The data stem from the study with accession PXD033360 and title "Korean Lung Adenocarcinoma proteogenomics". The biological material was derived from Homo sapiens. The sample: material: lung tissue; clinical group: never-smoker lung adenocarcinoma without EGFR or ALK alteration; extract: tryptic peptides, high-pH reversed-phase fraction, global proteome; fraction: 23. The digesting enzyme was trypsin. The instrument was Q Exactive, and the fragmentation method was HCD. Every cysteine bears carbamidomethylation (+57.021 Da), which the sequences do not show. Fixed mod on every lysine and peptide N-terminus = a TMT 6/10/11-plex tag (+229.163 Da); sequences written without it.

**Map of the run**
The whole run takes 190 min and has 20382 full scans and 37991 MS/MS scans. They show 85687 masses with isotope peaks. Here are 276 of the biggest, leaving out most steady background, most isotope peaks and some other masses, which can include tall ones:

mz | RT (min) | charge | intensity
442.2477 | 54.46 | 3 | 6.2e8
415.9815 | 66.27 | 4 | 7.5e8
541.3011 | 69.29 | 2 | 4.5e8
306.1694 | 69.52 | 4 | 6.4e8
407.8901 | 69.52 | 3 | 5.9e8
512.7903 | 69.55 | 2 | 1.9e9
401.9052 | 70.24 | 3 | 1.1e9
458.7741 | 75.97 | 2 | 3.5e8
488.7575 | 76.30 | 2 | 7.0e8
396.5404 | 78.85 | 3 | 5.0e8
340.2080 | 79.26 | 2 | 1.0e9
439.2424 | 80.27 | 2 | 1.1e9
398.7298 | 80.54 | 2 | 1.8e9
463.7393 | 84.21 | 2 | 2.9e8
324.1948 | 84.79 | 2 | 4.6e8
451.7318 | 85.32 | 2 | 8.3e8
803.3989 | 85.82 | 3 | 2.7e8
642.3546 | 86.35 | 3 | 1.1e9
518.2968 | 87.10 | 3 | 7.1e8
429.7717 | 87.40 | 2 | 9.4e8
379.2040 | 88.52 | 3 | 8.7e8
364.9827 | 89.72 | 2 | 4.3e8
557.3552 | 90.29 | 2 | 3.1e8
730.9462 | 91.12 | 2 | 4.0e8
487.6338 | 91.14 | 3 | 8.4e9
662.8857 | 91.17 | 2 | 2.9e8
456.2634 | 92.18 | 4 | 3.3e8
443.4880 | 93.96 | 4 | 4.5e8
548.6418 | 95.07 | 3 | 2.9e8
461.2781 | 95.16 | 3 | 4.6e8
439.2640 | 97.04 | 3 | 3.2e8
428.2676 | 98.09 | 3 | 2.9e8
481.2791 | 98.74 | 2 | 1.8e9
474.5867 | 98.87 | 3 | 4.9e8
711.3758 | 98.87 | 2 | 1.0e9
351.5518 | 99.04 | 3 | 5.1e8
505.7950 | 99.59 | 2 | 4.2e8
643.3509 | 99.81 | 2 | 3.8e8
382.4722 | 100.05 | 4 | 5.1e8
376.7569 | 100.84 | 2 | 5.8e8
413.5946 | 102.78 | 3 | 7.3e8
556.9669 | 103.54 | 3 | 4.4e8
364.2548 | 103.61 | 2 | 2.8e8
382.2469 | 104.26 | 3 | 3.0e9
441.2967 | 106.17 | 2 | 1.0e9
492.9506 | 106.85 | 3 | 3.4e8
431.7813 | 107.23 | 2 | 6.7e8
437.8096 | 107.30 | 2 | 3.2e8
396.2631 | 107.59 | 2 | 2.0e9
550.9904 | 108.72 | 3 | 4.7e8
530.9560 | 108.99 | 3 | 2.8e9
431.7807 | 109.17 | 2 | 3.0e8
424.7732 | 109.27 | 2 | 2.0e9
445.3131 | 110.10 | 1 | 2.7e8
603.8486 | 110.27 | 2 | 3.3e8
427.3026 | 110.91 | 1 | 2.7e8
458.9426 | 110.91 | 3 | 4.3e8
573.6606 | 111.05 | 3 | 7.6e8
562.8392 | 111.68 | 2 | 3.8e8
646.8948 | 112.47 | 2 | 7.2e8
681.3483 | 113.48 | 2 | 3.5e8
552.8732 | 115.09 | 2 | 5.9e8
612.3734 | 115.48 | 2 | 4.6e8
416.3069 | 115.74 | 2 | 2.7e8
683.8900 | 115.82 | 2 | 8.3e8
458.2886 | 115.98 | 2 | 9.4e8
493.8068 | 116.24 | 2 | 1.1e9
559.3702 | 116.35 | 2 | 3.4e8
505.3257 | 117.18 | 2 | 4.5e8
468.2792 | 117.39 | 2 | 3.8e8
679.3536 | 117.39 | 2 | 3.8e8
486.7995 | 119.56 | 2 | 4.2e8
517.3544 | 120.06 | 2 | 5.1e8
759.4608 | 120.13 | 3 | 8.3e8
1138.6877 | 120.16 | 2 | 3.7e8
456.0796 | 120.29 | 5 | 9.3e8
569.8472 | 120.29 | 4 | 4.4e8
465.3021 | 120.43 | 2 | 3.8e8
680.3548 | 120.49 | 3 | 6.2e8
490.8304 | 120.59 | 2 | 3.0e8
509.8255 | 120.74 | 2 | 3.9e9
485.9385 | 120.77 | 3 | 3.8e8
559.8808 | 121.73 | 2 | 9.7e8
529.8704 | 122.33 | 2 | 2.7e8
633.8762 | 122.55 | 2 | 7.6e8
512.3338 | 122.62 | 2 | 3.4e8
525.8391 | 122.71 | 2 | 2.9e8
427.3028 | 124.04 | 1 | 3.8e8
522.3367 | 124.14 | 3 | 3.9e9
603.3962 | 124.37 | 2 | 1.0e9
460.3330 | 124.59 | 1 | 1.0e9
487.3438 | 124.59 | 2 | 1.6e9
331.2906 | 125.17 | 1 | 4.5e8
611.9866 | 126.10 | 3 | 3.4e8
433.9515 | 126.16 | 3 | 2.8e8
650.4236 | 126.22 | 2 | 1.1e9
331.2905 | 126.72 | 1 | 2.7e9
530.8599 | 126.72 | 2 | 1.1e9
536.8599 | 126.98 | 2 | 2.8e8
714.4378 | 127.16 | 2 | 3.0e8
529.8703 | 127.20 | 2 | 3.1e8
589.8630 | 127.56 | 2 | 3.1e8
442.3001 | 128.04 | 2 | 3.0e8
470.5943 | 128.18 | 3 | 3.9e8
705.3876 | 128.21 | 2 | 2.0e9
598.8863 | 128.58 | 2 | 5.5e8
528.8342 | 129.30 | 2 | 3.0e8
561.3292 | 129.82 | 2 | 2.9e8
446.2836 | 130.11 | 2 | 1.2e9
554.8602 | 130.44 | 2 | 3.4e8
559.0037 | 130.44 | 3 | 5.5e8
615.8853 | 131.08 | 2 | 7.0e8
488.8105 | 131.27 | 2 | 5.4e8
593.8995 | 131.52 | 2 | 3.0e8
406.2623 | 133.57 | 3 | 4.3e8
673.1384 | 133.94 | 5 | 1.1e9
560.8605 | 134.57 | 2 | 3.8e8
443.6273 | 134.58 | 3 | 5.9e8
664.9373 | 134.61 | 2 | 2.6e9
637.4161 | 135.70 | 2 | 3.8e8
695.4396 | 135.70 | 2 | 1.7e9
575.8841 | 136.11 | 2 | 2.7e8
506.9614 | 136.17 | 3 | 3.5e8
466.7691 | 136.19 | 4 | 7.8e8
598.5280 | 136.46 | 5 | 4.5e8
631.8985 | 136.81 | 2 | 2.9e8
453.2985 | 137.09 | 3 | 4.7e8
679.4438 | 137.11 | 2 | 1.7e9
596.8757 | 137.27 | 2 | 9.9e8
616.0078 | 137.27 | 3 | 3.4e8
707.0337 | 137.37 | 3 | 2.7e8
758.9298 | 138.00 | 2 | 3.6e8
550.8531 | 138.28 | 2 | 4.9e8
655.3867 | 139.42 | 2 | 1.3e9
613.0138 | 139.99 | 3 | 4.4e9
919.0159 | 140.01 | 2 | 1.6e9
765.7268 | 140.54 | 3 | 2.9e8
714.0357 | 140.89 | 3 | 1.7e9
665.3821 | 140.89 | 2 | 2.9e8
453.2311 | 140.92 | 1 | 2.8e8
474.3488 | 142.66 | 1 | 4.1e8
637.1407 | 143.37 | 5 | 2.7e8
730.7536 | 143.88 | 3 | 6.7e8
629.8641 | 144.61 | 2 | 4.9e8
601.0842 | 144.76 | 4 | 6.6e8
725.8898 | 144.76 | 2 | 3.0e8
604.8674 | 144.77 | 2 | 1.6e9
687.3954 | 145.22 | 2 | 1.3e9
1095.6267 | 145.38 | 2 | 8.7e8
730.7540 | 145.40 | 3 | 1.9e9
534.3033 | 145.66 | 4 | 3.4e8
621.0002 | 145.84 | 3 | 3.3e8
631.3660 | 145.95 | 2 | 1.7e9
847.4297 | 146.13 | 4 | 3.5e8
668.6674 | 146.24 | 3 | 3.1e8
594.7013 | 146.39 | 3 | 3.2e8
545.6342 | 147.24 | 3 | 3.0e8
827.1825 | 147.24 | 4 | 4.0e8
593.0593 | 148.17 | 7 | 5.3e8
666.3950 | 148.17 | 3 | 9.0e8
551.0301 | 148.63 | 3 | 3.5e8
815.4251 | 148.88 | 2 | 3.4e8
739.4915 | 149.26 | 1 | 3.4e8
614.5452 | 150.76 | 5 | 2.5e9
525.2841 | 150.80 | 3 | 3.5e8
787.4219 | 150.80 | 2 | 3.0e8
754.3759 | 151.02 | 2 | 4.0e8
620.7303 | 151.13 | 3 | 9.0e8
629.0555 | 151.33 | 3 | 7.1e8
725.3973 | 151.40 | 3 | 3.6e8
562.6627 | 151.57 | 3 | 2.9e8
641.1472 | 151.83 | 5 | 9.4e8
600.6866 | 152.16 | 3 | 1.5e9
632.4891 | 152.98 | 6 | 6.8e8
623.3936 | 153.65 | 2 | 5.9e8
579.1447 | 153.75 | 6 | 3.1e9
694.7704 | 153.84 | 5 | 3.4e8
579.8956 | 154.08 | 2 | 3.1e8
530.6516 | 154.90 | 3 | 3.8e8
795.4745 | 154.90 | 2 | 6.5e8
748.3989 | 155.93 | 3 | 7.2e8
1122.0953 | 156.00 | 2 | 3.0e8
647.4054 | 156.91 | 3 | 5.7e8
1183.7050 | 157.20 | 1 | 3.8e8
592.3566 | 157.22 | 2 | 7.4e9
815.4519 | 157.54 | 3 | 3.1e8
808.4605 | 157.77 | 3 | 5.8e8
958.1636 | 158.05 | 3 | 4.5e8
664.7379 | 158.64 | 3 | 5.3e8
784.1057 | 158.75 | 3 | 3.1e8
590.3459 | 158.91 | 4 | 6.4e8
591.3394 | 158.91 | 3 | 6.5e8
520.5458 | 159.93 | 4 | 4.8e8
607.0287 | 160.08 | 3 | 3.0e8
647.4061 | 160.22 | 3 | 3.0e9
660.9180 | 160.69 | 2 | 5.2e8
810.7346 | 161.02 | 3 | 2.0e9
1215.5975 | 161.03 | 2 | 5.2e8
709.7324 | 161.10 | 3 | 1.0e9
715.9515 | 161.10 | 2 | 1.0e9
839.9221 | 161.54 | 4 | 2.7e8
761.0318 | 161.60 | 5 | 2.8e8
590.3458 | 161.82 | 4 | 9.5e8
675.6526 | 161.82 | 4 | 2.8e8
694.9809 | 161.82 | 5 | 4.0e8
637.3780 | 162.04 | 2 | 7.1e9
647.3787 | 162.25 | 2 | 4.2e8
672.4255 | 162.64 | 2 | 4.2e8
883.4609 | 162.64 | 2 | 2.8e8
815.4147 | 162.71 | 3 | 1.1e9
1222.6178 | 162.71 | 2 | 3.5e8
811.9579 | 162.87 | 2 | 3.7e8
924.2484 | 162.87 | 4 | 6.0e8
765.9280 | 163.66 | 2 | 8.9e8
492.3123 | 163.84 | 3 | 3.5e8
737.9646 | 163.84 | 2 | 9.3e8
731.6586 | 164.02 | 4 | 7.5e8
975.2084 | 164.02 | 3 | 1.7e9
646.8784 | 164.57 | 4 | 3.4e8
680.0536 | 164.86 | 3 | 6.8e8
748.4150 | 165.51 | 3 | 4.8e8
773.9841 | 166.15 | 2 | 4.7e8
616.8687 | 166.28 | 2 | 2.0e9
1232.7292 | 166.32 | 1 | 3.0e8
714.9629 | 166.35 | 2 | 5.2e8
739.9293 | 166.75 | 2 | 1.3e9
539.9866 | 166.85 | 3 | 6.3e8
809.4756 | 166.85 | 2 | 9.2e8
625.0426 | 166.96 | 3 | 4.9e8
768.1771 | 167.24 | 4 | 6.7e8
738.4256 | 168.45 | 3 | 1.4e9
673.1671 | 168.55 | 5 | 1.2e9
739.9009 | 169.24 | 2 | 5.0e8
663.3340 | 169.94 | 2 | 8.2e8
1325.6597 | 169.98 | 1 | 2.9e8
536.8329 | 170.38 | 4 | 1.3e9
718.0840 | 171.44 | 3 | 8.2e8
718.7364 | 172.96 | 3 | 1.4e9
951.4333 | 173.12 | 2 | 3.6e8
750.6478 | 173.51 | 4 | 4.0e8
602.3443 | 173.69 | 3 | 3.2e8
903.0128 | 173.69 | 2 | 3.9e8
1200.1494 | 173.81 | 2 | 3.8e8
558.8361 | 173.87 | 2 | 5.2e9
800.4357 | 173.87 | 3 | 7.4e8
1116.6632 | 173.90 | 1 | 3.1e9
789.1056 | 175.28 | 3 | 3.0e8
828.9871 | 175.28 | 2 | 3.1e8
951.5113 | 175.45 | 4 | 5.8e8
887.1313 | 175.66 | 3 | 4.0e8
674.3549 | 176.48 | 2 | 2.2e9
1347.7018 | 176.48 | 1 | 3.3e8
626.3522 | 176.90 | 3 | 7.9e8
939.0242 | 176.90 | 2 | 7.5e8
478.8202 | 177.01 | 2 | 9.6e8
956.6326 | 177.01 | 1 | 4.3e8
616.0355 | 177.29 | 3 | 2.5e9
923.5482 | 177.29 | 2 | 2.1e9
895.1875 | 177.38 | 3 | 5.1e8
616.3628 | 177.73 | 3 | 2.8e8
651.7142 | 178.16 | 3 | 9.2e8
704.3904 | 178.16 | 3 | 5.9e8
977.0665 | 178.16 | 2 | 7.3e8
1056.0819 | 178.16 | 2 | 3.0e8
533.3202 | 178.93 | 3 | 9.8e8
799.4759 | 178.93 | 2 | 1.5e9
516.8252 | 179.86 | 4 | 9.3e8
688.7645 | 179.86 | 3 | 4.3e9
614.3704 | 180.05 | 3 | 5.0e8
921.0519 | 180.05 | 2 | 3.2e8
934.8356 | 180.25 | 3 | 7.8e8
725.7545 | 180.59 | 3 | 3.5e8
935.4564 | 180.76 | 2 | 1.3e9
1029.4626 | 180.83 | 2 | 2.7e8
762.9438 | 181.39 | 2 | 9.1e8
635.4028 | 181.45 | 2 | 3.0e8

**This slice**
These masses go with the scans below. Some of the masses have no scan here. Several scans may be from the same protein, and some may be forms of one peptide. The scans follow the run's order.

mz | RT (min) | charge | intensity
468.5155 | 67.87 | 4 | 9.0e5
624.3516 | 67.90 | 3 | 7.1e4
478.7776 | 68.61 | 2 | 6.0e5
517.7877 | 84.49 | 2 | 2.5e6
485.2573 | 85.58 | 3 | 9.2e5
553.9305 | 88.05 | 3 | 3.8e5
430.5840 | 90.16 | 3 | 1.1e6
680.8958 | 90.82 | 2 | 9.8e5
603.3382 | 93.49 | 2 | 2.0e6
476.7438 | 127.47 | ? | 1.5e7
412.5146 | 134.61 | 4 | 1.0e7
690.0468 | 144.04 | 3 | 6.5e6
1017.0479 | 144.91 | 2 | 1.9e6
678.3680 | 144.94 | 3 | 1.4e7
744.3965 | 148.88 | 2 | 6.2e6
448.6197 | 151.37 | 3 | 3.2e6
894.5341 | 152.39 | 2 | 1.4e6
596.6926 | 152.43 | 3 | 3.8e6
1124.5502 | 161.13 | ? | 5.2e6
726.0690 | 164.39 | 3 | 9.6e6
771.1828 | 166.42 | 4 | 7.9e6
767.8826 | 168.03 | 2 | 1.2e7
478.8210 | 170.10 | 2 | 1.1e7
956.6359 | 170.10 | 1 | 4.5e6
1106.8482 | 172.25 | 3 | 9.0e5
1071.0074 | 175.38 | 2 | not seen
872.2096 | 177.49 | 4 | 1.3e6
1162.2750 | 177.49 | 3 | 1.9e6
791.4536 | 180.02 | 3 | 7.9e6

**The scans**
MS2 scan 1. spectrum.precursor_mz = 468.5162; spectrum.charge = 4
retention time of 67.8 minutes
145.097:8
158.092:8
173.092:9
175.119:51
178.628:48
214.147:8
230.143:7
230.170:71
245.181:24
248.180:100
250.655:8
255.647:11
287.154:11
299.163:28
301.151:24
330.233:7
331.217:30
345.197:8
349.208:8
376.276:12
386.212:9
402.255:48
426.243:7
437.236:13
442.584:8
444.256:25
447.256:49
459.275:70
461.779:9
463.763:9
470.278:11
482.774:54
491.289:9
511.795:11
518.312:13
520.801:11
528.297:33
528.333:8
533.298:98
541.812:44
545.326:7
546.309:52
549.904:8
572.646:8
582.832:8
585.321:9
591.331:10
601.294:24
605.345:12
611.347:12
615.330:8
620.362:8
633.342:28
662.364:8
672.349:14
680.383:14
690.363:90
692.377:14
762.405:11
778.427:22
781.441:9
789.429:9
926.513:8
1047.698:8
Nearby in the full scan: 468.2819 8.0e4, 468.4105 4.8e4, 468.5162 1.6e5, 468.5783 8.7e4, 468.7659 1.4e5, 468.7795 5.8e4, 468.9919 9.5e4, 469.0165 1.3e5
Peptide: TAGSSGVTAGRPRPTAR
Confidence: 99%
Explained peaks:
int. TA-CO: 145.097
y1-NH3: 158.092
int. TA: 173.092
y1: 175.119
tag ion: 230.170
b1: 331.217
y6²⁺: 349.208
int. TAGR: 386.212
b2: 402.255
y4-H2O: 426.243
y13³⁺: 442.584
y4: 444.256
y8-NH3²⁺: 447.256
b3: 459.275
y9-NH3²⁺: 482.774
y9²⁺: 491.289
a4: 518.312
b4-H2O: 528.297
y10-NH3²⁺: 533.298
y10²⁺: 541.812
b4: 546.309
y11-NH3²⁺: 582.832
a5: 605.345
y12-NH3²⁺: 611.347
b5-H2O: 615.330
b5: 633.342
a6: 662.364
b6-H2O: 672.349
y6-NH3: 680.383
b6: 690.363
y16-NH3²⁺: 762.405
b7: 789.429

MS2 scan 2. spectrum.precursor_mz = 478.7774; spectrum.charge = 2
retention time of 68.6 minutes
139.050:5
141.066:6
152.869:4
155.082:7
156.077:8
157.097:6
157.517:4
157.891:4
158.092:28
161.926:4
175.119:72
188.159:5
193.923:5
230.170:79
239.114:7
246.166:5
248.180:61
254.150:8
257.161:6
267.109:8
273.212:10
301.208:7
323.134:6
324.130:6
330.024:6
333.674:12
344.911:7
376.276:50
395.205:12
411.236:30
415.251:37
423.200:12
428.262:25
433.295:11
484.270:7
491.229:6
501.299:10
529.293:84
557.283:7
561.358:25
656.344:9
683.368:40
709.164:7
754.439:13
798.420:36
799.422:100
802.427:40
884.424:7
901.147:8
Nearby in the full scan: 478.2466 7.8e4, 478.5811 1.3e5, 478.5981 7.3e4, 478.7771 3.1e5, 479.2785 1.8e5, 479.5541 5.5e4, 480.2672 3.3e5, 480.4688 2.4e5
Peptide: ANNPGVR
Confidence: 90%
Explained peaks:
y1-NH3: 158.092
y1: 175.119
tag ion: 230.170
int. PGV: 254.150
y2-NH3: 257.161
a1: 273.212
b1: 301.208
y4-NH3: 411.236
b2: 415.251
y4: 428.262
a3: 501.299
b3: 529.293
y6: 656.344
b5: 683.368

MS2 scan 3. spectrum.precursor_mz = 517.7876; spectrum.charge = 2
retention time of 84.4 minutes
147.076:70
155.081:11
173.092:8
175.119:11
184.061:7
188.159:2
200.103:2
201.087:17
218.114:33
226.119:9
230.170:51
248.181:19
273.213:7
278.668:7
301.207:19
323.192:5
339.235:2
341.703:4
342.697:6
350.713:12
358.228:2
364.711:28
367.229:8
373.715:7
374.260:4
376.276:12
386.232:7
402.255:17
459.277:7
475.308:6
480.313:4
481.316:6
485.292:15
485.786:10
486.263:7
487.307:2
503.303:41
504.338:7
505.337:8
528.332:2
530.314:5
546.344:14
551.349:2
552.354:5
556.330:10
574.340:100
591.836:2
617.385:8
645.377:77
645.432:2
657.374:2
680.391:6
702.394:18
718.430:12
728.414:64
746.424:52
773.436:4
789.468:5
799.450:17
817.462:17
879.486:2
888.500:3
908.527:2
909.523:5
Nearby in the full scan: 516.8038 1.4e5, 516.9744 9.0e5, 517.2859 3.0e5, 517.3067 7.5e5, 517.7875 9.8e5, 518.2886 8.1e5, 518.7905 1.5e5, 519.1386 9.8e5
Peptide: ATTAATAAQ
Confidence: 99%
Explained peaks:
y1: 147.076
int. TA-H2O: 155.081
int. TA: 173.092
y2-H2O: 200.103
y2-NH3: 201.087
y2: 218.114
tag ion: 230.170
a1: 273.213
b1: 301.207
a2: 374.260
b2: 402.255
a3: 475.308
b3-H2O: 485.292
b3: 503.303
a4: 546.344
b4-H2O: 556.330
b4: 574.340
a5: 617.385
b5: 645.377
a6: 718.430
b6-H2O: 728.414
b6: 746.424
a7: 789.468
b7-H2O: 799.450
b7: 817.462
b8: 888.500

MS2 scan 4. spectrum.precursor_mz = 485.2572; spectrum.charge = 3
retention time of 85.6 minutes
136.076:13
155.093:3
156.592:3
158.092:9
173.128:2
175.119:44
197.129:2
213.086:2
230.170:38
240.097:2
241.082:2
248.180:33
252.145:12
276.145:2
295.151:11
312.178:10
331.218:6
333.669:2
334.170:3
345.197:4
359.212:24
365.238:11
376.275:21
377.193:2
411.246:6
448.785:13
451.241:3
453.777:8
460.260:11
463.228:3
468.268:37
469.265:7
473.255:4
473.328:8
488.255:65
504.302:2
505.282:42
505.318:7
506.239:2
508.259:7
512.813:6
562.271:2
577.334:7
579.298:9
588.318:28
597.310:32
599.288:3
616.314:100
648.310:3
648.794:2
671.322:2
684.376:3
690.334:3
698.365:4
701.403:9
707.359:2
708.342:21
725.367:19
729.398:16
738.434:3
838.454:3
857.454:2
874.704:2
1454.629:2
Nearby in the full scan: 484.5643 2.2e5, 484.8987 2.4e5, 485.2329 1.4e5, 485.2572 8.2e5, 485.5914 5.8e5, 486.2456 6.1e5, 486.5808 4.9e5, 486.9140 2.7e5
Peptide: EEQLQEGVHR
Confidence: 99%
Explained peaks:
y2²⁺: 156.592
y1-NH3: 158.092
y1: 175.119
tag ion: 230.170
y2-NH3: 295.151
y2: 312.178
a1: 331.218
b1: 359.212
y3: 411.246
y4-NH3: 451.241
a2: 460.260
y4: 468.268
b2: 488.255
y5-H2O: 579.298
a3: 588.318
y5: 597.310
b3-NH3: 599.288
b3: 616.314
a4: 701.403
y6-H2O: 707.359
y6-NH3: 708.342
y6: 725.367
b4: 729.398
y7: 838.454
b5: 857.454

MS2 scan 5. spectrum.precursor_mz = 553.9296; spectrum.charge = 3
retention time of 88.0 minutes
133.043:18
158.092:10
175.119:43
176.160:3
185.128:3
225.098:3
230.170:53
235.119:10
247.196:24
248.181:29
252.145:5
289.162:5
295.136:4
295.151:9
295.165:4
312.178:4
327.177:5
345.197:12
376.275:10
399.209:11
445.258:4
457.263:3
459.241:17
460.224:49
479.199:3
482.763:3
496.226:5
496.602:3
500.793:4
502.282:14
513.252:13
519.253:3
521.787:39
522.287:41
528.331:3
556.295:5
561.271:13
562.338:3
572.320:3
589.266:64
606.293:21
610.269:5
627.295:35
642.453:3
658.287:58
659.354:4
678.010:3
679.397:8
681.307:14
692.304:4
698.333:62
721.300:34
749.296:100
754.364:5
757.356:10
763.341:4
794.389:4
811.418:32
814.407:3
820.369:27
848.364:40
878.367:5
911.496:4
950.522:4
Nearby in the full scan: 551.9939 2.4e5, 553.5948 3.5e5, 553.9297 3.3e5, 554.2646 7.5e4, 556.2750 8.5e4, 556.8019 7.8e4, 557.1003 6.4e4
Peptide: DDECVLANNSHR via the M+1 peak
Confidence: 99%
Explained peaks:
imm C(cam): 133.043
y1-NH3: 158.092
y1: 175.119
int. LA: 185.128
int. SH: 225.098
tag ion: 230.170
y2-NH3: 295.151
y2: 312.178
b1: 345.197
y3: 399.209
b2: 460.224
y4-NH3: 496.226
y4: 513.252
a3: 561.271
b3: 589.266
y5-NH3: 610.269
y5: 627.295
y6-NH3: 681.307
y6: 698.333
a4: 721.300
b4: 749.296
y7-NH3: 794.389
y7: 811.418
a5: 820.369
b5: 848.364

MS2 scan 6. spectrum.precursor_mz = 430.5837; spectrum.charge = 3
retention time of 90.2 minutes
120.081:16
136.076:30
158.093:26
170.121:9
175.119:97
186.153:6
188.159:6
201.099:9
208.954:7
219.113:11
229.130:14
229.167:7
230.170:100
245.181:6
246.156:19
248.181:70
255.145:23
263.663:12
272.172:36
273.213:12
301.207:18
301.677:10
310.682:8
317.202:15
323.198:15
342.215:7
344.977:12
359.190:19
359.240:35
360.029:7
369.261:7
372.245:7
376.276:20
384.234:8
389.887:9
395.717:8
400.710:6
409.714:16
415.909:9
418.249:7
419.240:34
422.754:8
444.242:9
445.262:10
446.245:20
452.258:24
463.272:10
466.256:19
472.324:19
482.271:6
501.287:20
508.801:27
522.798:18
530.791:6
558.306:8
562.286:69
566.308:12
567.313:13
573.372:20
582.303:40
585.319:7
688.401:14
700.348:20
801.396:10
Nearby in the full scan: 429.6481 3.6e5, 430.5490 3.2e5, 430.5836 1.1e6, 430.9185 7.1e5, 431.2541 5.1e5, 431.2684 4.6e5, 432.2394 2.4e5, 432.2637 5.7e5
Peptide: SERDTLLAR
Confidence: 99%
Explained peaks:
y1-NH3: 158.093
y1: 175.119
y2-NH3: 229.130
tag ion: 230.170
y2: 246.156
b3²⁺: 301.677
b1: 317.202
y3-NH3: 342.215
b4²⁺: 359.190
y3: 359.240
b5-H2O²⁺: 400.710
b5²⁺: 409.714
a2: 418.249
y7²⁺: 422.754
b2: 446.245
b6²⁺: 466.256
y4: 472.324
b7²⁺: 522.798
y5: 573.372
b3-NH3: 585.319
y6: 688.401
b4-NH3: 700.348
b5-NH3: 801.396

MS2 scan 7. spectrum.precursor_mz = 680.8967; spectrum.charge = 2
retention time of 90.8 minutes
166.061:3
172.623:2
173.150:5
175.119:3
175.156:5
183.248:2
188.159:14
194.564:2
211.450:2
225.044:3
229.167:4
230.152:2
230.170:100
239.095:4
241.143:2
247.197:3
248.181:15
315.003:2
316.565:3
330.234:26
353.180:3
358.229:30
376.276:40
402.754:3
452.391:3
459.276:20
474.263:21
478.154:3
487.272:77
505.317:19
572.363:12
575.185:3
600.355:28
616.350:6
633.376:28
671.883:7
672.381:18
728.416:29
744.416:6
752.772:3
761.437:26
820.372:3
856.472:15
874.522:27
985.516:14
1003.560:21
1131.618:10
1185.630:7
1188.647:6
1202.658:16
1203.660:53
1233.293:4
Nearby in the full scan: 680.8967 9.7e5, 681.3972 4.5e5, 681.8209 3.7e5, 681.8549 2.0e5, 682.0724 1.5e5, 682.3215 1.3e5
Peptide: QEIQQEK
Confidence: 90%
Lower-ranked matches: QELQQEK (5%)
Explained peaks for the first candidate:
tag ion: 230.170
a1: 330.234
b1: 358.229
y1: 376.276
a2: 459.276
b2: 487.272
y2: 505.317
a3: 572.363
b3: 600.355
y3-NH3: 616.350
y3: 633.376
parent-H2O²⁺: 671.883
parent-NH3²⁺: 672.381
b4: 728.416
y4-NH3: 744.416
y4: 761.437
b5: 856.472
y5: 874.522
b6: 985.516
y6: 1003.560

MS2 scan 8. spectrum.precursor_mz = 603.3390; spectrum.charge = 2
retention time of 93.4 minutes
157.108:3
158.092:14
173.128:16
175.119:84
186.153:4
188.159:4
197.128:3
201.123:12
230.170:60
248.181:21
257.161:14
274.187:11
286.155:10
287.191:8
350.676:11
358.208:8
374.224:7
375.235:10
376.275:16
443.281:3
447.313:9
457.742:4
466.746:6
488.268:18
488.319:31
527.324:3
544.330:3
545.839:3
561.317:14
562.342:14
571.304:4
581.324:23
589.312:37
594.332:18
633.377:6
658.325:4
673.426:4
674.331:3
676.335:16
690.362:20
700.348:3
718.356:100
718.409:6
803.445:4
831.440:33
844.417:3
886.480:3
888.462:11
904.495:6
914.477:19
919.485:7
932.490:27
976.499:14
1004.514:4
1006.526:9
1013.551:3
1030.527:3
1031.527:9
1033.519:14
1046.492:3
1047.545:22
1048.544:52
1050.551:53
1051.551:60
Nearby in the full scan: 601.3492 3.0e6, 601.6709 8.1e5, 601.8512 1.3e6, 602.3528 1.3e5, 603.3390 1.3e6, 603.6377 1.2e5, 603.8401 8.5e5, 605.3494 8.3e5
Peptide: GSNTELTVR
Confidence: 99%
Explained peaks:
y1-H2O: 157.108
y1-NH3: 158.092
int. TV-CO: 173.128
y1: 175.119
int. TV: 201.123
tag ion: 230.170
y2-NH3: 257.161
y2: 274.187
b1: 287.191
y3-NH3: 358.208
b2: 374.224
y3: 375.235
b3: 488.268
y4: 488.319
a4: 561.317
b4-H2O: 571.304
b4: 589.312
parent-H2O²⁺: 594.332
a5: 690.362
b5-H2O: 700.348
b5: 718.356
y6: 718.409
a6: 803.445
b6: 831.440
a7: 904.495
b7-H2O: 914.477
y8: 919.485
b7: 932.490
b8-H2O: 1013.551

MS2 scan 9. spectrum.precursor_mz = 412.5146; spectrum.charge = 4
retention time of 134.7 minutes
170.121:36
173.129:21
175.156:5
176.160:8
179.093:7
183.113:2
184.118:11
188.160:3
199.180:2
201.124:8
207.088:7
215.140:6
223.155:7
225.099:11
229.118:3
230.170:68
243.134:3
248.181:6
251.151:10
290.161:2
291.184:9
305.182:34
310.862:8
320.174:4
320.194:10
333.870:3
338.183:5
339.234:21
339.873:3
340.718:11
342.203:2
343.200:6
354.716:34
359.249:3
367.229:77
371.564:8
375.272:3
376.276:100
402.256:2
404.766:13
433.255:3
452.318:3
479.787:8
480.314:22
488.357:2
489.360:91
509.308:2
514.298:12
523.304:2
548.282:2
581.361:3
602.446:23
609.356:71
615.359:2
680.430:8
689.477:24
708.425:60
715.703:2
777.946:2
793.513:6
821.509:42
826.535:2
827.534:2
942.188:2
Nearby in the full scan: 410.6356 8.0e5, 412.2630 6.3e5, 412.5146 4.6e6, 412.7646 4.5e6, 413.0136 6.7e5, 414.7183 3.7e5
Peptide: HLEVLHSLLK
Confidence: 99%
Explained peaks:
int. SL-CO: 173.129
int. SL-H2O: 183.113
b1²⁺: 184.118
int. SL: 201.124
int. HS-H2O: 207.088
int. LE-CO: 215.140
int. LH-CO: 223.155
int. HS: 225.099
int. EV: 229.118
tag ion: 230.170
int. LE: 243.134
int. LH: 251.151
b3²⁺: 305.182
int. LHS-H2O: 320.174
b6³⁺: 320.194
int. LHS: 338.183
a1: 339.234
int. LEV: 342.203
b4²⁺: 354.716
y1-NH3: 359.249
b1: 367.229
y1: 376.276
b5-H2O²⁺: 402.256
y5-H2O²⁺: 404.766
a2: 452.318
b6²⁺: 479.787
b2: 480.314
y2: 489.360
b7-H2O²⁺: 514.298
b7²⁺: 523.304
a3: 581.361
y3: 602.446
b3: 609.356
a4: 680.430
y4: 689.477
b4: 708.425
a5: 793.513
b5: 821.509
y5: 826.535
y5 iso1: 827.534

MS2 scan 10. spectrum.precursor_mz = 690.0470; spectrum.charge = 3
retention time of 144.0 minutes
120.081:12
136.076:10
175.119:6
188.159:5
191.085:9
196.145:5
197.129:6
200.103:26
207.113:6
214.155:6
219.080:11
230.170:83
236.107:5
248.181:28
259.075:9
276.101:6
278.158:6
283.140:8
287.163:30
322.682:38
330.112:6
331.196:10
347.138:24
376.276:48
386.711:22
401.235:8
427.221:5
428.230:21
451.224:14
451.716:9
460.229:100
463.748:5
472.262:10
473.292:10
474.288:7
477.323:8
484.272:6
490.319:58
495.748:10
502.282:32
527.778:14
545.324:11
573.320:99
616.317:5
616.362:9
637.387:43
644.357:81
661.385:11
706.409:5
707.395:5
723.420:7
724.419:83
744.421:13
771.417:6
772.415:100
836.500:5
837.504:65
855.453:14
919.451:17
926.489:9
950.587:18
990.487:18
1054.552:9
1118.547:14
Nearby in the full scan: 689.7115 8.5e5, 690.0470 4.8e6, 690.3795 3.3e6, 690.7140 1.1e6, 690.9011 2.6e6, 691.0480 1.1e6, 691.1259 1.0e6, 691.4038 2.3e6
Peptide: GNTAAQM(+15.99)AQILSFNK
Confidence: 99%
Explained peaks:
imm F: 120.081
int. M(+15.99)A-CO: 191.085
int. AQ: 200.103
int. M(+15.99)A: 219.080
tag ion: 230.170
int. QM(+15.99): 276.101
int. AQM(+15.99): 347.138
y1: 376.276
b2: 401.235
y2-NH3: 473.292
a3: 474.288
b3-H2O: 484.272
y2: 490.319
b3: 502.282
a4: 545.324
b4: 573.320
a5: 616.362
y3: 637.387
b5: 644.357
y4-H2O: 706.409
y4-NH3: 707.395
y4: 724.419
a6: 744.421
b6: 772.415
y5: 837.504
b7-CH4SO: 855.453
b7: 919.451
b8-CH4SO: 926.489
y6: 950.587
b8: 990.487
b9-CH4SO: 1054.552
b9: 1118.547

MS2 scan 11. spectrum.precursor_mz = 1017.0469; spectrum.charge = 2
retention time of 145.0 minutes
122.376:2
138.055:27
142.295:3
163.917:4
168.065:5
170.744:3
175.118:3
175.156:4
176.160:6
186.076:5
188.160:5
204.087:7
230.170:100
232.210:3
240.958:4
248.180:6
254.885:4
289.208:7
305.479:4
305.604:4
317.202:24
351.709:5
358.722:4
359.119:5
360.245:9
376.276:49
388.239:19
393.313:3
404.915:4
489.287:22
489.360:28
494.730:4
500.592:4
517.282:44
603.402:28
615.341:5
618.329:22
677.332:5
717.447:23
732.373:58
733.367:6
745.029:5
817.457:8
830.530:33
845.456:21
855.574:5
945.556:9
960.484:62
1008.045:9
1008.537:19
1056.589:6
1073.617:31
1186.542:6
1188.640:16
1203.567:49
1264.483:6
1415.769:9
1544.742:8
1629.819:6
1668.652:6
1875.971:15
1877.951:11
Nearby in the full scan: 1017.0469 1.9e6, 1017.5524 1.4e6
Peptide: SAETNIDQDINNLK
Confidence: 99%
Explained peaks:
tag ion: 230.170
a1: 289.208
b1: 317.202
int. DQD: 359.119
a2: 360.245
y1: 376.276
b2: 388.239
a3: 489.287
y2: 489.360
b3: 517.282
y3: 603.402
b4: 618.329
y4: 717.447
b5: 732.373
a6: 817.457
y5: 830.530
b6: 845.456
y6: 945.556
b7: 960.484
parent-H2O²⁺: 1008.045
parent-NH3²⁺: 1008.537
y7-NH3: 1056.589
y7: 1073.617
b9-NH3: 1186.542
y8: 1188.640
b9: 1203.567
y10: 1415.769
b12: 1544.742

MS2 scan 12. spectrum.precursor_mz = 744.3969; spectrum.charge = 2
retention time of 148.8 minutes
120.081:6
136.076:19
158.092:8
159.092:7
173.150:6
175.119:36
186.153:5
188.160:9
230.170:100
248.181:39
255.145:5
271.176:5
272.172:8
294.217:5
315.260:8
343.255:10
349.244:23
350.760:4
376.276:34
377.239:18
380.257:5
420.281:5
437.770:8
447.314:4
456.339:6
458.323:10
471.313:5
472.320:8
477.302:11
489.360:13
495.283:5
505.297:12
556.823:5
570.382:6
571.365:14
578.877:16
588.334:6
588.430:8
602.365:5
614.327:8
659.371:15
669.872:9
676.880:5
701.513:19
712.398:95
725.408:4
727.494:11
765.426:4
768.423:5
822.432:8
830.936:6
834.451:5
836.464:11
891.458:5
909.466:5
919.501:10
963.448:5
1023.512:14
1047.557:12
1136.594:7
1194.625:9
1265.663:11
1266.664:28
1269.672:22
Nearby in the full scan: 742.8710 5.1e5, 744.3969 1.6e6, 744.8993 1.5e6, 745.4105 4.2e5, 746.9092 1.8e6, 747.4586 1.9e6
Peptide: FQM(+15.99)AYSNLLR
Confidence: 99%
Explained peaks:
imm F: 120.081
imm Y: 136.076
y1-NH3: 158.092
y1: 175.119
tag ion: 230.170
y2-NH3: 271.176
a1: 349.244
b1: 377.239
a2: 477.302
b2: 505.297
b3-CH4SO: 588.334
y5: 602.365
b4-CH4SO: 659.371
parent-CH4SO²⁺: 712.398
y6: 765.426
b5-CH4SO: 822.432
y7: 836.464
b6-CH4SO: 909.466
y8-CH4SO: 919.501
b7-CH4SO: 1023.512
y9-CH4SO: 1047.557
b8-CH4SO: 1136.594

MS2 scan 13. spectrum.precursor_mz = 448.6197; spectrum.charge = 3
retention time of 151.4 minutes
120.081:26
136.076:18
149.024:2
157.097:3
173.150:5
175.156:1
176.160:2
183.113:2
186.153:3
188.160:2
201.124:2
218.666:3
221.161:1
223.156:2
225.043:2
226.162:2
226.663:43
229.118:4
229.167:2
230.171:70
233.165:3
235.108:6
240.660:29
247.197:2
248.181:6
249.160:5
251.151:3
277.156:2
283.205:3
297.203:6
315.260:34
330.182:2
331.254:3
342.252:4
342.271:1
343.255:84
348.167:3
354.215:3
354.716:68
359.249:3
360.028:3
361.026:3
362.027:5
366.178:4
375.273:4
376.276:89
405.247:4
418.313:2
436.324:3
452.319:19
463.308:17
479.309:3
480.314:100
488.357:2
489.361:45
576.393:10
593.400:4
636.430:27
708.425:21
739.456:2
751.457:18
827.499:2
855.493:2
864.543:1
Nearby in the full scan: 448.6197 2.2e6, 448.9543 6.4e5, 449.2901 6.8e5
Peptide: IHLDFLK
Confidence: 99%
Explained peaks:
imm F: 120.081
int. LD-CO: 201.124
int. HL-CO: 223.156
int. LD: 229.118
tag ion: 230.171
b2²⁺: 240.660
int. HL: 251.151
b3²⁺: 297.203
a1: 315.260
b1: 343.255
b4²⁺: 354.716
y1-NH3: 359.249
int. HLD: 366.178
y1: 376.276
a2: 452.319
b2: 480.314
y2: 489.361
b3: 593.400
y3: 636.430
b4: 708.425
y4: 751.457
a5: 827.499
b5: 855.493
y5: 864.543

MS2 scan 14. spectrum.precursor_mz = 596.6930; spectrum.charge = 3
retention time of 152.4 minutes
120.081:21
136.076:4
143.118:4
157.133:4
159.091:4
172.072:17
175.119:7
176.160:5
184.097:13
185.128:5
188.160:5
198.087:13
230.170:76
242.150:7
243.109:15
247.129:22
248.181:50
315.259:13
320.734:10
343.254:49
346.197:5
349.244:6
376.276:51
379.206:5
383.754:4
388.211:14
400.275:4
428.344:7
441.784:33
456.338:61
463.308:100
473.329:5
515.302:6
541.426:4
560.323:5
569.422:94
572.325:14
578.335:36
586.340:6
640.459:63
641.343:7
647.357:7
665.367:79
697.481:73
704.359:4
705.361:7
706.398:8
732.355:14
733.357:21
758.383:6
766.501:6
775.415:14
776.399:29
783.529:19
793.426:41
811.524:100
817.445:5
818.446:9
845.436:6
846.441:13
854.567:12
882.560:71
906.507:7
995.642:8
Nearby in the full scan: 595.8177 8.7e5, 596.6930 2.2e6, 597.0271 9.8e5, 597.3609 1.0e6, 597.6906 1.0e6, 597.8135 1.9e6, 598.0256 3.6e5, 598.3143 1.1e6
Peptide: LILAGNALQSDSK
Confidence: 99%
Explained peaks:
int. LA-CO: 157.133
int. GN: 172.072
int. LA: 185.128
tag ion: 230.170
int. LQ: 242.150
int. AGN: 243.109
a1: 315.259
b1: 343.254
y1: 376.276
y5-H2O²⁺: 388.211
a2: 428.344
b2: 456.338
y2: 463.308
a3: 541.426
y3-H2O: 560.323
b3: 569.422
y3: 578.335
b4: 640.459
y4-H2O: 647.357
y4: 665.367
b5: 697.481
y5-H2O: 775.415
y5-NH3: 776.399
a6: 783.529
y5: 793.426
b6: 811.524
a7: 854.567
b7: 882.560
y6: 906.507
b8: 995.642

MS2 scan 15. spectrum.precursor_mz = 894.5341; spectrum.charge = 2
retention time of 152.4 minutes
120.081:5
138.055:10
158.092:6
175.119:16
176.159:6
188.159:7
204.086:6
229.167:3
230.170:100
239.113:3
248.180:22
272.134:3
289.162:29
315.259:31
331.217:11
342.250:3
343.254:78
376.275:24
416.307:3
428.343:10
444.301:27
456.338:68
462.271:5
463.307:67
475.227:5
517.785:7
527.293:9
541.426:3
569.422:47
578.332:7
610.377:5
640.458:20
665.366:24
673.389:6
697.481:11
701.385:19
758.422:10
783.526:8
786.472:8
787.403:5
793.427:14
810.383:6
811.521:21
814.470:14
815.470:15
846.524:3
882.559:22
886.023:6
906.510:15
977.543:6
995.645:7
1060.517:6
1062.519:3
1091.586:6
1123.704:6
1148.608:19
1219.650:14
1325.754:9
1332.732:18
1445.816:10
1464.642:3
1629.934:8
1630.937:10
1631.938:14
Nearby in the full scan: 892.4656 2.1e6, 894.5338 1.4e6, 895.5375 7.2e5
The same neutral mass as scan 14, in a different charge state and at about the same time. Recurring here: scan 14's b7, b8, y1, y2, y3, y4, y5 and y6.
Peptide: LILAGNALQSDSK
Confidence: 99%
Explained peaks:
tag ion: 230.170
a1: 315.259
b1: 343.254
y1: 376.275
a2: 428.343
b2: 456.338
y2: 463.307
a3: 541.426
b3: 569.422
y3: 578.332
b4: 640.458
y4: 665.366
b5: 697.481
a6: 783.526
y5: 793.427
b6: 811.521
b7: 882.559
parent-NH3²⁺: 886.023
y6: 906.510
y7: 977.543
b8: 995.645
y8: 1091.586
b9: 1123.704
y9: 1148.608
y10: 1219.650
b11: 1325.754
y11: 1332.732
y12: 1445.816

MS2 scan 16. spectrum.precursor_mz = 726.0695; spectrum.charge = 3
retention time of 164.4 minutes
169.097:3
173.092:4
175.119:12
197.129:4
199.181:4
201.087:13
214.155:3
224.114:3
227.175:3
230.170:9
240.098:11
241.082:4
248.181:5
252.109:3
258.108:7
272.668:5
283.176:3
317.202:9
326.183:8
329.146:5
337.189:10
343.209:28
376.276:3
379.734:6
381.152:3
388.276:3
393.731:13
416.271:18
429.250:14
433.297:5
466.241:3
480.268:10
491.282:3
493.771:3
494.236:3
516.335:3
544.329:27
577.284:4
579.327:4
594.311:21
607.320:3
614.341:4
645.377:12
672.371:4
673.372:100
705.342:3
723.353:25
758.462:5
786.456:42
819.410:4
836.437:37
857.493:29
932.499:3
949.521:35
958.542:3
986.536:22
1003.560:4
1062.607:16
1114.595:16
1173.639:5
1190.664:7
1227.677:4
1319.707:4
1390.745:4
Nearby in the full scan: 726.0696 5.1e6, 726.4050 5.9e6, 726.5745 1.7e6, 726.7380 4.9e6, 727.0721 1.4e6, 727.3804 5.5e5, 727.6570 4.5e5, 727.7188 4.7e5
Peptide: SVQEIAEQLLLENHPAR
Confidence: 99%
Explained peaks:
int. PA: 169.097
int. AE-CO: 173.092
y1: 175.119
int. LL-CO: 199.181
int. AE: 201.087
int. NH-CO: 224.114
int. LL: 227.175
tag ion: 230.170
int. QE-H2O: 240.098
int. NH: 252.109
int. QE: 258.108
b1: 317.202
y3-NH3: 326.183
int. AEQ: 329.146
y3: 343.209
int. ENH: 381.152
a2: 388.276
b2: 416.271
y4: 480.268
int. LENH: 494.236
a3: 516.335
b3: 544.329
y5-NH3: 577.284
y5: 594.311
a4: 645.377
b4: 673.372
y6-H2O: 705.342
y6: 723.353
a5: 758.462
b5: 786.456
y7-NH3: 819.410
y7: 836.437
b6: 857.493
y8-NH3: 932.499
y8: 949.521
a7: 958.542
b7: 986.536
y9: 1062.607
b8: 1114.595
y10-NH3: 1173.639
y10: 1190.664
b9: 1227.677
y11: 1319.707
y12: 1390.745

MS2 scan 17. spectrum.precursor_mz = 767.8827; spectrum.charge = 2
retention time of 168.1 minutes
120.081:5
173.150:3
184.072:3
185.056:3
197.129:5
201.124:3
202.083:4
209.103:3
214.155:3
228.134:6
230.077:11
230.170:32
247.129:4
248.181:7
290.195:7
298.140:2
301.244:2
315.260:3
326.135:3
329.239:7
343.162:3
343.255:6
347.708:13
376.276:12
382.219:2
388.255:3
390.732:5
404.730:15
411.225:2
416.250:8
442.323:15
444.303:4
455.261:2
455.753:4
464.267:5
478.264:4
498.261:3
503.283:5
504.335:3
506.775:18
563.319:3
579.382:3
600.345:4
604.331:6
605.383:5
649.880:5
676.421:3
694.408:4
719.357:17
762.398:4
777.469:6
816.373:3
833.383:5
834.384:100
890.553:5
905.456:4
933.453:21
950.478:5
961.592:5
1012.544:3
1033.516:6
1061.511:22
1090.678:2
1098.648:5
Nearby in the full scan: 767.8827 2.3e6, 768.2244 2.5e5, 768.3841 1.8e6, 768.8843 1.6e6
Peptide: WSTDDVQINDI
Confidence: 99%
Explained peaks:
tag ion: 230.170
y2: 247.129
y3-H2O: 343.162
a1: 388.255
b1: 416.250
int. VQIN: 455.261
b2: 503.283
b3: 604.331
b4: 719.357
b5-H2O: 816.373
b5: 834.384
a6: 905.456
b6: 933.453
a7: 1033.516
b7: 1061.511

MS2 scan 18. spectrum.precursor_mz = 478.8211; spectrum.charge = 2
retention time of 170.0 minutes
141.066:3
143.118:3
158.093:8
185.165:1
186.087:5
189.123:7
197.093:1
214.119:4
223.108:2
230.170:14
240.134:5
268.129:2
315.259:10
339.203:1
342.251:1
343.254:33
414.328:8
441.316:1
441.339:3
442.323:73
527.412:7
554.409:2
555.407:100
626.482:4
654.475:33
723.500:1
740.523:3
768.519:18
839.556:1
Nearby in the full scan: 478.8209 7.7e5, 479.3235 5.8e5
Peptide: LVLVNAV
Confidence: 99%
Explained peaks:
int. NA-CO: 158.093
int. NA: 186.087
y2: 189.123
int. VN: 214.119
tag ion: 230.170
a1: 315.259
b1: 343.254
a2: 414.328
b2: 442.323
a3: 527.412
b3: 555.407
a4: 626.482
b4: 654.475
a5: 740.523
b5: 768.519
b6: 839.556

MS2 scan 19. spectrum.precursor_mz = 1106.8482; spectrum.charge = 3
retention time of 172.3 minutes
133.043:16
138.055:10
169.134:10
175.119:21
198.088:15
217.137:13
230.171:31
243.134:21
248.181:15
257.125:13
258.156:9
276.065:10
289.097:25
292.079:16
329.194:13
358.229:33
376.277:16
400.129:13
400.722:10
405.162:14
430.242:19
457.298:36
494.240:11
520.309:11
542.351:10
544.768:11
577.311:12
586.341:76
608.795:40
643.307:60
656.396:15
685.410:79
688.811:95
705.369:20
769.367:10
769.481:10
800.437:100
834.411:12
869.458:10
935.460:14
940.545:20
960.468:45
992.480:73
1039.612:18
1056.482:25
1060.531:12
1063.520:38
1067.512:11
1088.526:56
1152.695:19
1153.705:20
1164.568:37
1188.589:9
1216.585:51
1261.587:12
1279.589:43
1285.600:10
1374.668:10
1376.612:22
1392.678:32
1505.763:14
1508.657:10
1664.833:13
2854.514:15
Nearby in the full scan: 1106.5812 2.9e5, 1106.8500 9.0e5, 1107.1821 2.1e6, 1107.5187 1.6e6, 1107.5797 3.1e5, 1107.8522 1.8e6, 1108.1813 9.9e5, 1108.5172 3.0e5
Peptide: QVEVDCQQCMLEILDTAGTEQFTAM(+15.99)R
Confidence: 99%
Explained peaks:
imm C(cam): 133.043
y1: 175.119
tag ion: 230.171
y2-CH4SO: 258.156
y3-CH4SO: 329.194
b1: 358.229
int. CML: 405.162
y4-CH4SO: 430.242
b2: 457.298
y4: 494.240
y5-CH4SO: 577.311
b3: 586.341
b4: 685.410
y6-CH4SO: 705.369
y6: 769.367
b5: 800.437
y7-CH4SO: 834.411
y8-CH4SO: 935.460
b6: 960.468
y9-CH4SO: 992.480
y9: 1056.482
a7: 1060.531
y10-CH4SO: 1063.520
b7: 1088.526
y11-CH4SO: 1164.568
a8: 1188.589
b8: 1216.585
y12-CH4SO: 1279.589
b9: 1376.612
y13-CH4SO: 1392.678
y14-CH4SO: 1505.763

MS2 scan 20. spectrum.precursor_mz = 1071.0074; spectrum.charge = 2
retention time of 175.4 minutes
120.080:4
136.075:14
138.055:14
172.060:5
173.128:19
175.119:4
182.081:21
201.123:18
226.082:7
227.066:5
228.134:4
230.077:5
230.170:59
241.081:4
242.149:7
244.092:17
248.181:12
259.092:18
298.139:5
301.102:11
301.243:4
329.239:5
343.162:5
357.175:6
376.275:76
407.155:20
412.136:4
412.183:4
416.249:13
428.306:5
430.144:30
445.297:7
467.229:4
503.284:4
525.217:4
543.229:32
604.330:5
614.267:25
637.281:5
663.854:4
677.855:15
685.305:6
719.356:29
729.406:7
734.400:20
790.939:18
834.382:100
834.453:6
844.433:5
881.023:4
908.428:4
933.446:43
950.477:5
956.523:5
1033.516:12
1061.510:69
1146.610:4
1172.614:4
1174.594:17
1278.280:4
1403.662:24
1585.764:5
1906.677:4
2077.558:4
Relative to scan 17, this peptide measures about 606.25 Da heavier. Recurring here: that scan's b1, b2, b3, b4, b5, b6 and b7.
Peptide: WSTDDVQINDISLQDY
Confidence: 90%
Explained peaks:
imm Y: 136.075
y1: 182.081
tag ion: 230.170
int. DVQ: 343.162
int. LQD: 357.175
y3-H2O: 407.155
b1: 416.249
b2: 503.284
b3: 604.330
b4: 719.356
b5: 834.382
b6: 933.446
a7: 1033.516
b7: 1061.510
b8: 1174.594
b10: 1403.662
b12-H2O: 1585.764

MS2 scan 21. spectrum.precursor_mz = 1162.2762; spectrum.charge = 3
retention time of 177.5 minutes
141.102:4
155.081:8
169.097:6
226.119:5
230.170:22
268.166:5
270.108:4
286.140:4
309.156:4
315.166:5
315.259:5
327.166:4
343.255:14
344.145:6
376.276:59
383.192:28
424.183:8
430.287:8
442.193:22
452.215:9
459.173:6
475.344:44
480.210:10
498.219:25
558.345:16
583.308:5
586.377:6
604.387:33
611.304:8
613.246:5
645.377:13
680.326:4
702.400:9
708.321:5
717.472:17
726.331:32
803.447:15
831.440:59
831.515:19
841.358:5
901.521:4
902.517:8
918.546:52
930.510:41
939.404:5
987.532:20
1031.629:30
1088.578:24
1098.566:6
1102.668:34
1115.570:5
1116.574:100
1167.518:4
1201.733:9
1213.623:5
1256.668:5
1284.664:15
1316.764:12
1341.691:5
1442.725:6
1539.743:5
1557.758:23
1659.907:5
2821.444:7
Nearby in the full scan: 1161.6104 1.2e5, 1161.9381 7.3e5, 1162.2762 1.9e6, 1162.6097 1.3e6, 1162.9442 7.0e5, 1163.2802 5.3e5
Peptide: LSQSGEVGEPAGTDPGLDDLDVALSNLEVK via the M+1 peak
Confidence: 99%
Explained peaks:
int. PA-CO: 141.102
int. PG: 155.081
int. PA: 169.097
int. PAG: 226.119
tag ion: 230.170
int. PGL: 268.166
int. DPG: 270.108
int. GEV: 286.140
int. LSN: 315.166
a1: 315.259
int. PAGT: 327.166
b1: 343.255
int. LDD: 344.145
y1: 376.276
int. VGEP: 383.192
b2: 430.287
int. PAGTD: 442.193
int. DDLD: 459.173
y2: 475.344
int. PGLDD: 498.219
b3: 558.345
y3-H2O: 586.377
y3: 604.387
int. PGLDDL: 611.304
b4: 645.377
b5: 702.400
y4: 717.472
a6: 803.447
b6: 831.440
y5: 831.515
y6-NH3: 901.521
a7: 902.517
y6: 918.546
b7: 930.510
b8: 987.532
y7: 1031.629
a9: 1088.578
b9-H2O: 1098.566
y8: 1102.668
b9: 1116.574
y9: 1201.733
b10: 1213.623
a11: 1256.668
b11: 1284.664
y10: 1316.764
b12: 1341.691
b13: 1442.725
b14-H2O: 1539.743
b14: 1557.758
y13: 1659.907
y26-H2O: 2821.444

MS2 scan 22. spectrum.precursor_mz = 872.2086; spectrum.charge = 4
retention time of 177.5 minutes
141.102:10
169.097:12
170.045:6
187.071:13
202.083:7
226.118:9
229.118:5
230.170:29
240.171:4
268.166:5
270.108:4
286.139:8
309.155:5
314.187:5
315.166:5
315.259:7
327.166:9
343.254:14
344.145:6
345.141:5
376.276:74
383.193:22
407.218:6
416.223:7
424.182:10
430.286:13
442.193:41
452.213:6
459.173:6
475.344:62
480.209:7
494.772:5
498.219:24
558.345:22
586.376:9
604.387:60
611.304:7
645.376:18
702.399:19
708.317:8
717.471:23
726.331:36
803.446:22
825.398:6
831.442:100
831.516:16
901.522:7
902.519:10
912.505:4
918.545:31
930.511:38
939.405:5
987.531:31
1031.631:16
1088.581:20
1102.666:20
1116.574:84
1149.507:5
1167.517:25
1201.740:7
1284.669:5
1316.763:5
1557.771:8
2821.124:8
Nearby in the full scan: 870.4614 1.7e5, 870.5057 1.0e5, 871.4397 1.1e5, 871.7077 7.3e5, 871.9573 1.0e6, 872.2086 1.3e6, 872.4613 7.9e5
Peptide: LSQSGEVGEPAGTDPGLDDLDVALSNLEVK via the M+2 peak
Confidence: 99%
Explained peaks:
int. PA-CO: 141.102
int. PA: 169.097
int. GE: 187.071
int. SN: 202.083
int. PAG: 226.118
int. EV: 229.118
tag ion: 230.170
int. PGL: 268.166
int. DPG: 270.108
int. GEV: 286.139
int. LSN: 315.166
a1: 315.259
int. PAGT: 327.166
b1: 343.254
int. LDD: 344.145
int. AGTD: 345.141
y1: 376.276
int. VGEP: 383.193
b2: 430.286
int. PAGTD: 442.193
int. DDLD: 459.173
y2: 475.344
int. PGLDD: 498.219
b3: 558.345
y3-H2O: 586.376
y3: 604.387
int. PGLDDL: 611.304
b4: 645.376
b5: 702.399
y4: 717.471
a6: 803.446
b6: 831.442
y5: 831.516
y6-NH3: 901.522
a7: 902.519
b7-H2O: 912.505
y6: 918.545
b7: 930.511
b8: 987.531
y7: 1031.631
a9: 1088.581
y8: 1102.666
b9: 1116.574
y9: 1201.740
b11: 1284.669
y10: 1316.763
b14: 1557.771

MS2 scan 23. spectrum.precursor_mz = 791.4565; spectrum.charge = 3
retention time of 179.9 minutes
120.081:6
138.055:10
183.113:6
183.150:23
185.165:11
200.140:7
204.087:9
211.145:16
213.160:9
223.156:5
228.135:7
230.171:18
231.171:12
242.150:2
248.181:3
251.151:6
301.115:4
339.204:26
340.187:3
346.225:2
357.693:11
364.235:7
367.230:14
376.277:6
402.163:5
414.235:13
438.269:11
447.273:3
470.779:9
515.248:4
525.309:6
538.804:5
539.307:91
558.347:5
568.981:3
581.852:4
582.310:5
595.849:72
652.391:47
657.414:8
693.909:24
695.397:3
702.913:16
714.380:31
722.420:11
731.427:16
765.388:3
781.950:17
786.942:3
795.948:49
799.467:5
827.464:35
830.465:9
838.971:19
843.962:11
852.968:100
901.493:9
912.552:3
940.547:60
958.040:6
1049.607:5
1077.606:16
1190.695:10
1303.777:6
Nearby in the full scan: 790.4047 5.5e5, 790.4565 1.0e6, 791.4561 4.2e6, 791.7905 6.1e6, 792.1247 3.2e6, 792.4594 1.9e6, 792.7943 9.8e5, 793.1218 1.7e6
Peptide: HAFEIIHLLTGENPLQVLV
Confidence: 99%
Explained peaks:
imm F: 120.081
int. PL-CO: 183.150
int. QV-CO: 200.140
int. PL: 211.145
y2-H2O: 213.160
int. IH-CO: 223.156
int. QV: 228.135
tag ion: 230.171
y2: 231.171
int. LQ: 242.150
int. IH: 251.151
int. GEN: 301.115
int. PLQ: 339.204
b4²⁺: 357.693
int. IIH: 364.235
b1: 367.230
int. TGEN: 402.163
b5²⁺: 414.235
b2: 438.269
b6²⁺: 470.779
b7²⁺: 539.307
b8²⁺: 595.849
b9²⁺: 652.391
b10-H2O²⁺: 693.909
b10²⁺: 702.913
b4: 714.380
b11-H2O²⁺: 722.420
b11²⁺: 731.427
b12-H2O²⁺: 786.942
b12²⁺: 795.948
a5: 799.467
b5: 827.464
b13-H2O²⁺: 843.962
b13²⁺: 852.968
b14²⁺: 901.493
a6: 912.552
b6: 940.547
b15²⁺: 958.040
a7: 1049.607
b7: 1077.606
b8: 1190.695
b9: 1303.777

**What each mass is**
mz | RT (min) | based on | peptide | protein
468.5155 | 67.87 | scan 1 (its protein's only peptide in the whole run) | TAGSSGVTAGRPRPTAR | LOX (rests on one peptide)
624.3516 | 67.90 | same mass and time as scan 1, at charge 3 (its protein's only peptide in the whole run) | TAGSSGVTAGRPRPTAR | LOX (rests on one peptide)
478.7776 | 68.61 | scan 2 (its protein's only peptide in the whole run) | ANNPGVR | EEPD1 (rests on one peptide)
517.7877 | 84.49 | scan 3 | ATTAATAAQ | SRP14
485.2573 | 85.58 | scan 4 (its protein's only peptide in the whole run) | EEQLQEGVHR | FCGR1A (or a close relative) (rests on one peptide)
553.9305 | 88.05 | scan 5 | DDECVLANNSHR via the M+1 peak | DST
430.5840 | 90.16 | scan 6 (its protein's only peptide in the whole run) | SERDTLLAR | MSL1 (rests on one peptide)
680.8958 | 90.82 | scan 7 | QEIQQEK | DST (or a close relative)
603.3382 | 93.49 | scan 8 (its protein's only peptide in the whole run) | GSNTELTVR | NCAM2 (rests on one peptide)
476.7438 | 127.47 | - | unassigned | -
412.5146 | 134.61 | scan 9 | HLEVLHSLLK | DST
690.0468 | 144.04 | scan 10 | GNTAAQM(+15.99)AQILSFNK | SERPINB6
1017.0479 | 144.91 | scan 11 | SAETNIDQDINNLK | DST
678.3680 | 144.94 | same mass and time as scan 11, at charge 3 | SAETNIDQDINNLK | DST
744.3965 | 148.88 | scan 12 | FQM(+15.99)AYSNLLR | SRP14
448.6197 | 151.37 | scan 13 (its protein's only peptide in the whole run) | IHLDFLK | PDGFRA (rests on one peptide)
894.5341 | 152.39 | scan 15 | LILAGNALQSDSK | DST
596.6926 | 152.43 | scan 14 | LILAGNALQSDSK | DST
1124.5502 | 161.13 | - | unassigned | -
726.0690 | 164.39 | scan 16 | SVQEIAEQLLLENHPAR | DST
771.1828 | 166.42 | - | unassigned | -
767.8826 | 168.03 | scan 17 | WSTDDVQINDI | RPS5
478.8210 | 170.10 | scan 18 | LVLVNAV | SERPINB6 (or a close relative)
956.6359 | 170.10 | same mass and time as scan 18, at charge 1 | LVLVNAV | SERPINB6 (or a close relative)
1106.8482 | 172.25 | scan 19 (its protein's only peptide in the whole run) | QVEVDCQQCMLEILDTAGTEQFTAM(+15.99)R | RAP1A (rests on one peptide)
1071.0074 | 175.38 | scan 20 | WSTDDVQINDISLQDY | RPS5
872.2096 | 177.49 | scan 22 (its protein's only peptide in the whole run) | LSQSGEVGEPAGTDPGLDDLDVALSNLEVK via the M+2 peak | FERMT3 (rests on one peptide)
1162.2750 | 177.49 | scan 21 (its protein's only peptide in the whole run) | LSQSGEVGEPAGTDPGLDDLDVALSNLEVK via the M+1 peak | FERMT3 (rests on one peptide)
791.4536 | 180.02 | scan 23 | HAFEIIHLLTGENPLQVLV | RPS5

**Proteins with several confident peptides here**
- Scans 3 and 12: 2 peptides of Signal recognition particle 14 kDa protein (SRP14, P37108). These scans cover residues 79-88 and 128-136 of its 136 residues.
- Scans 5, 7, 9, 11, 14, 15 and 16: 6 peptides of Dystonin (DST, Q03001). These scans cover residues 404-416, 757-773, 908-919, 4319-4328, 4784-4790 and 6560-6573 of its 7570 residues. 1 of the peptides could also come from a close relative.
- Scans 10 and 18: 2 peptides of Serpin B6 (SERPINB6, P35237). These scans cover residues 47-61 and 161-167 of its 376 residues. 1 of the peptides could also come from a close relative.
- Scans 17, 20 and 23: 3 peptides of Small ribosomal subunit protein uS7 (RPS5, P46782). These scans cover residues 23-38 and 95-113 of its 204 residues.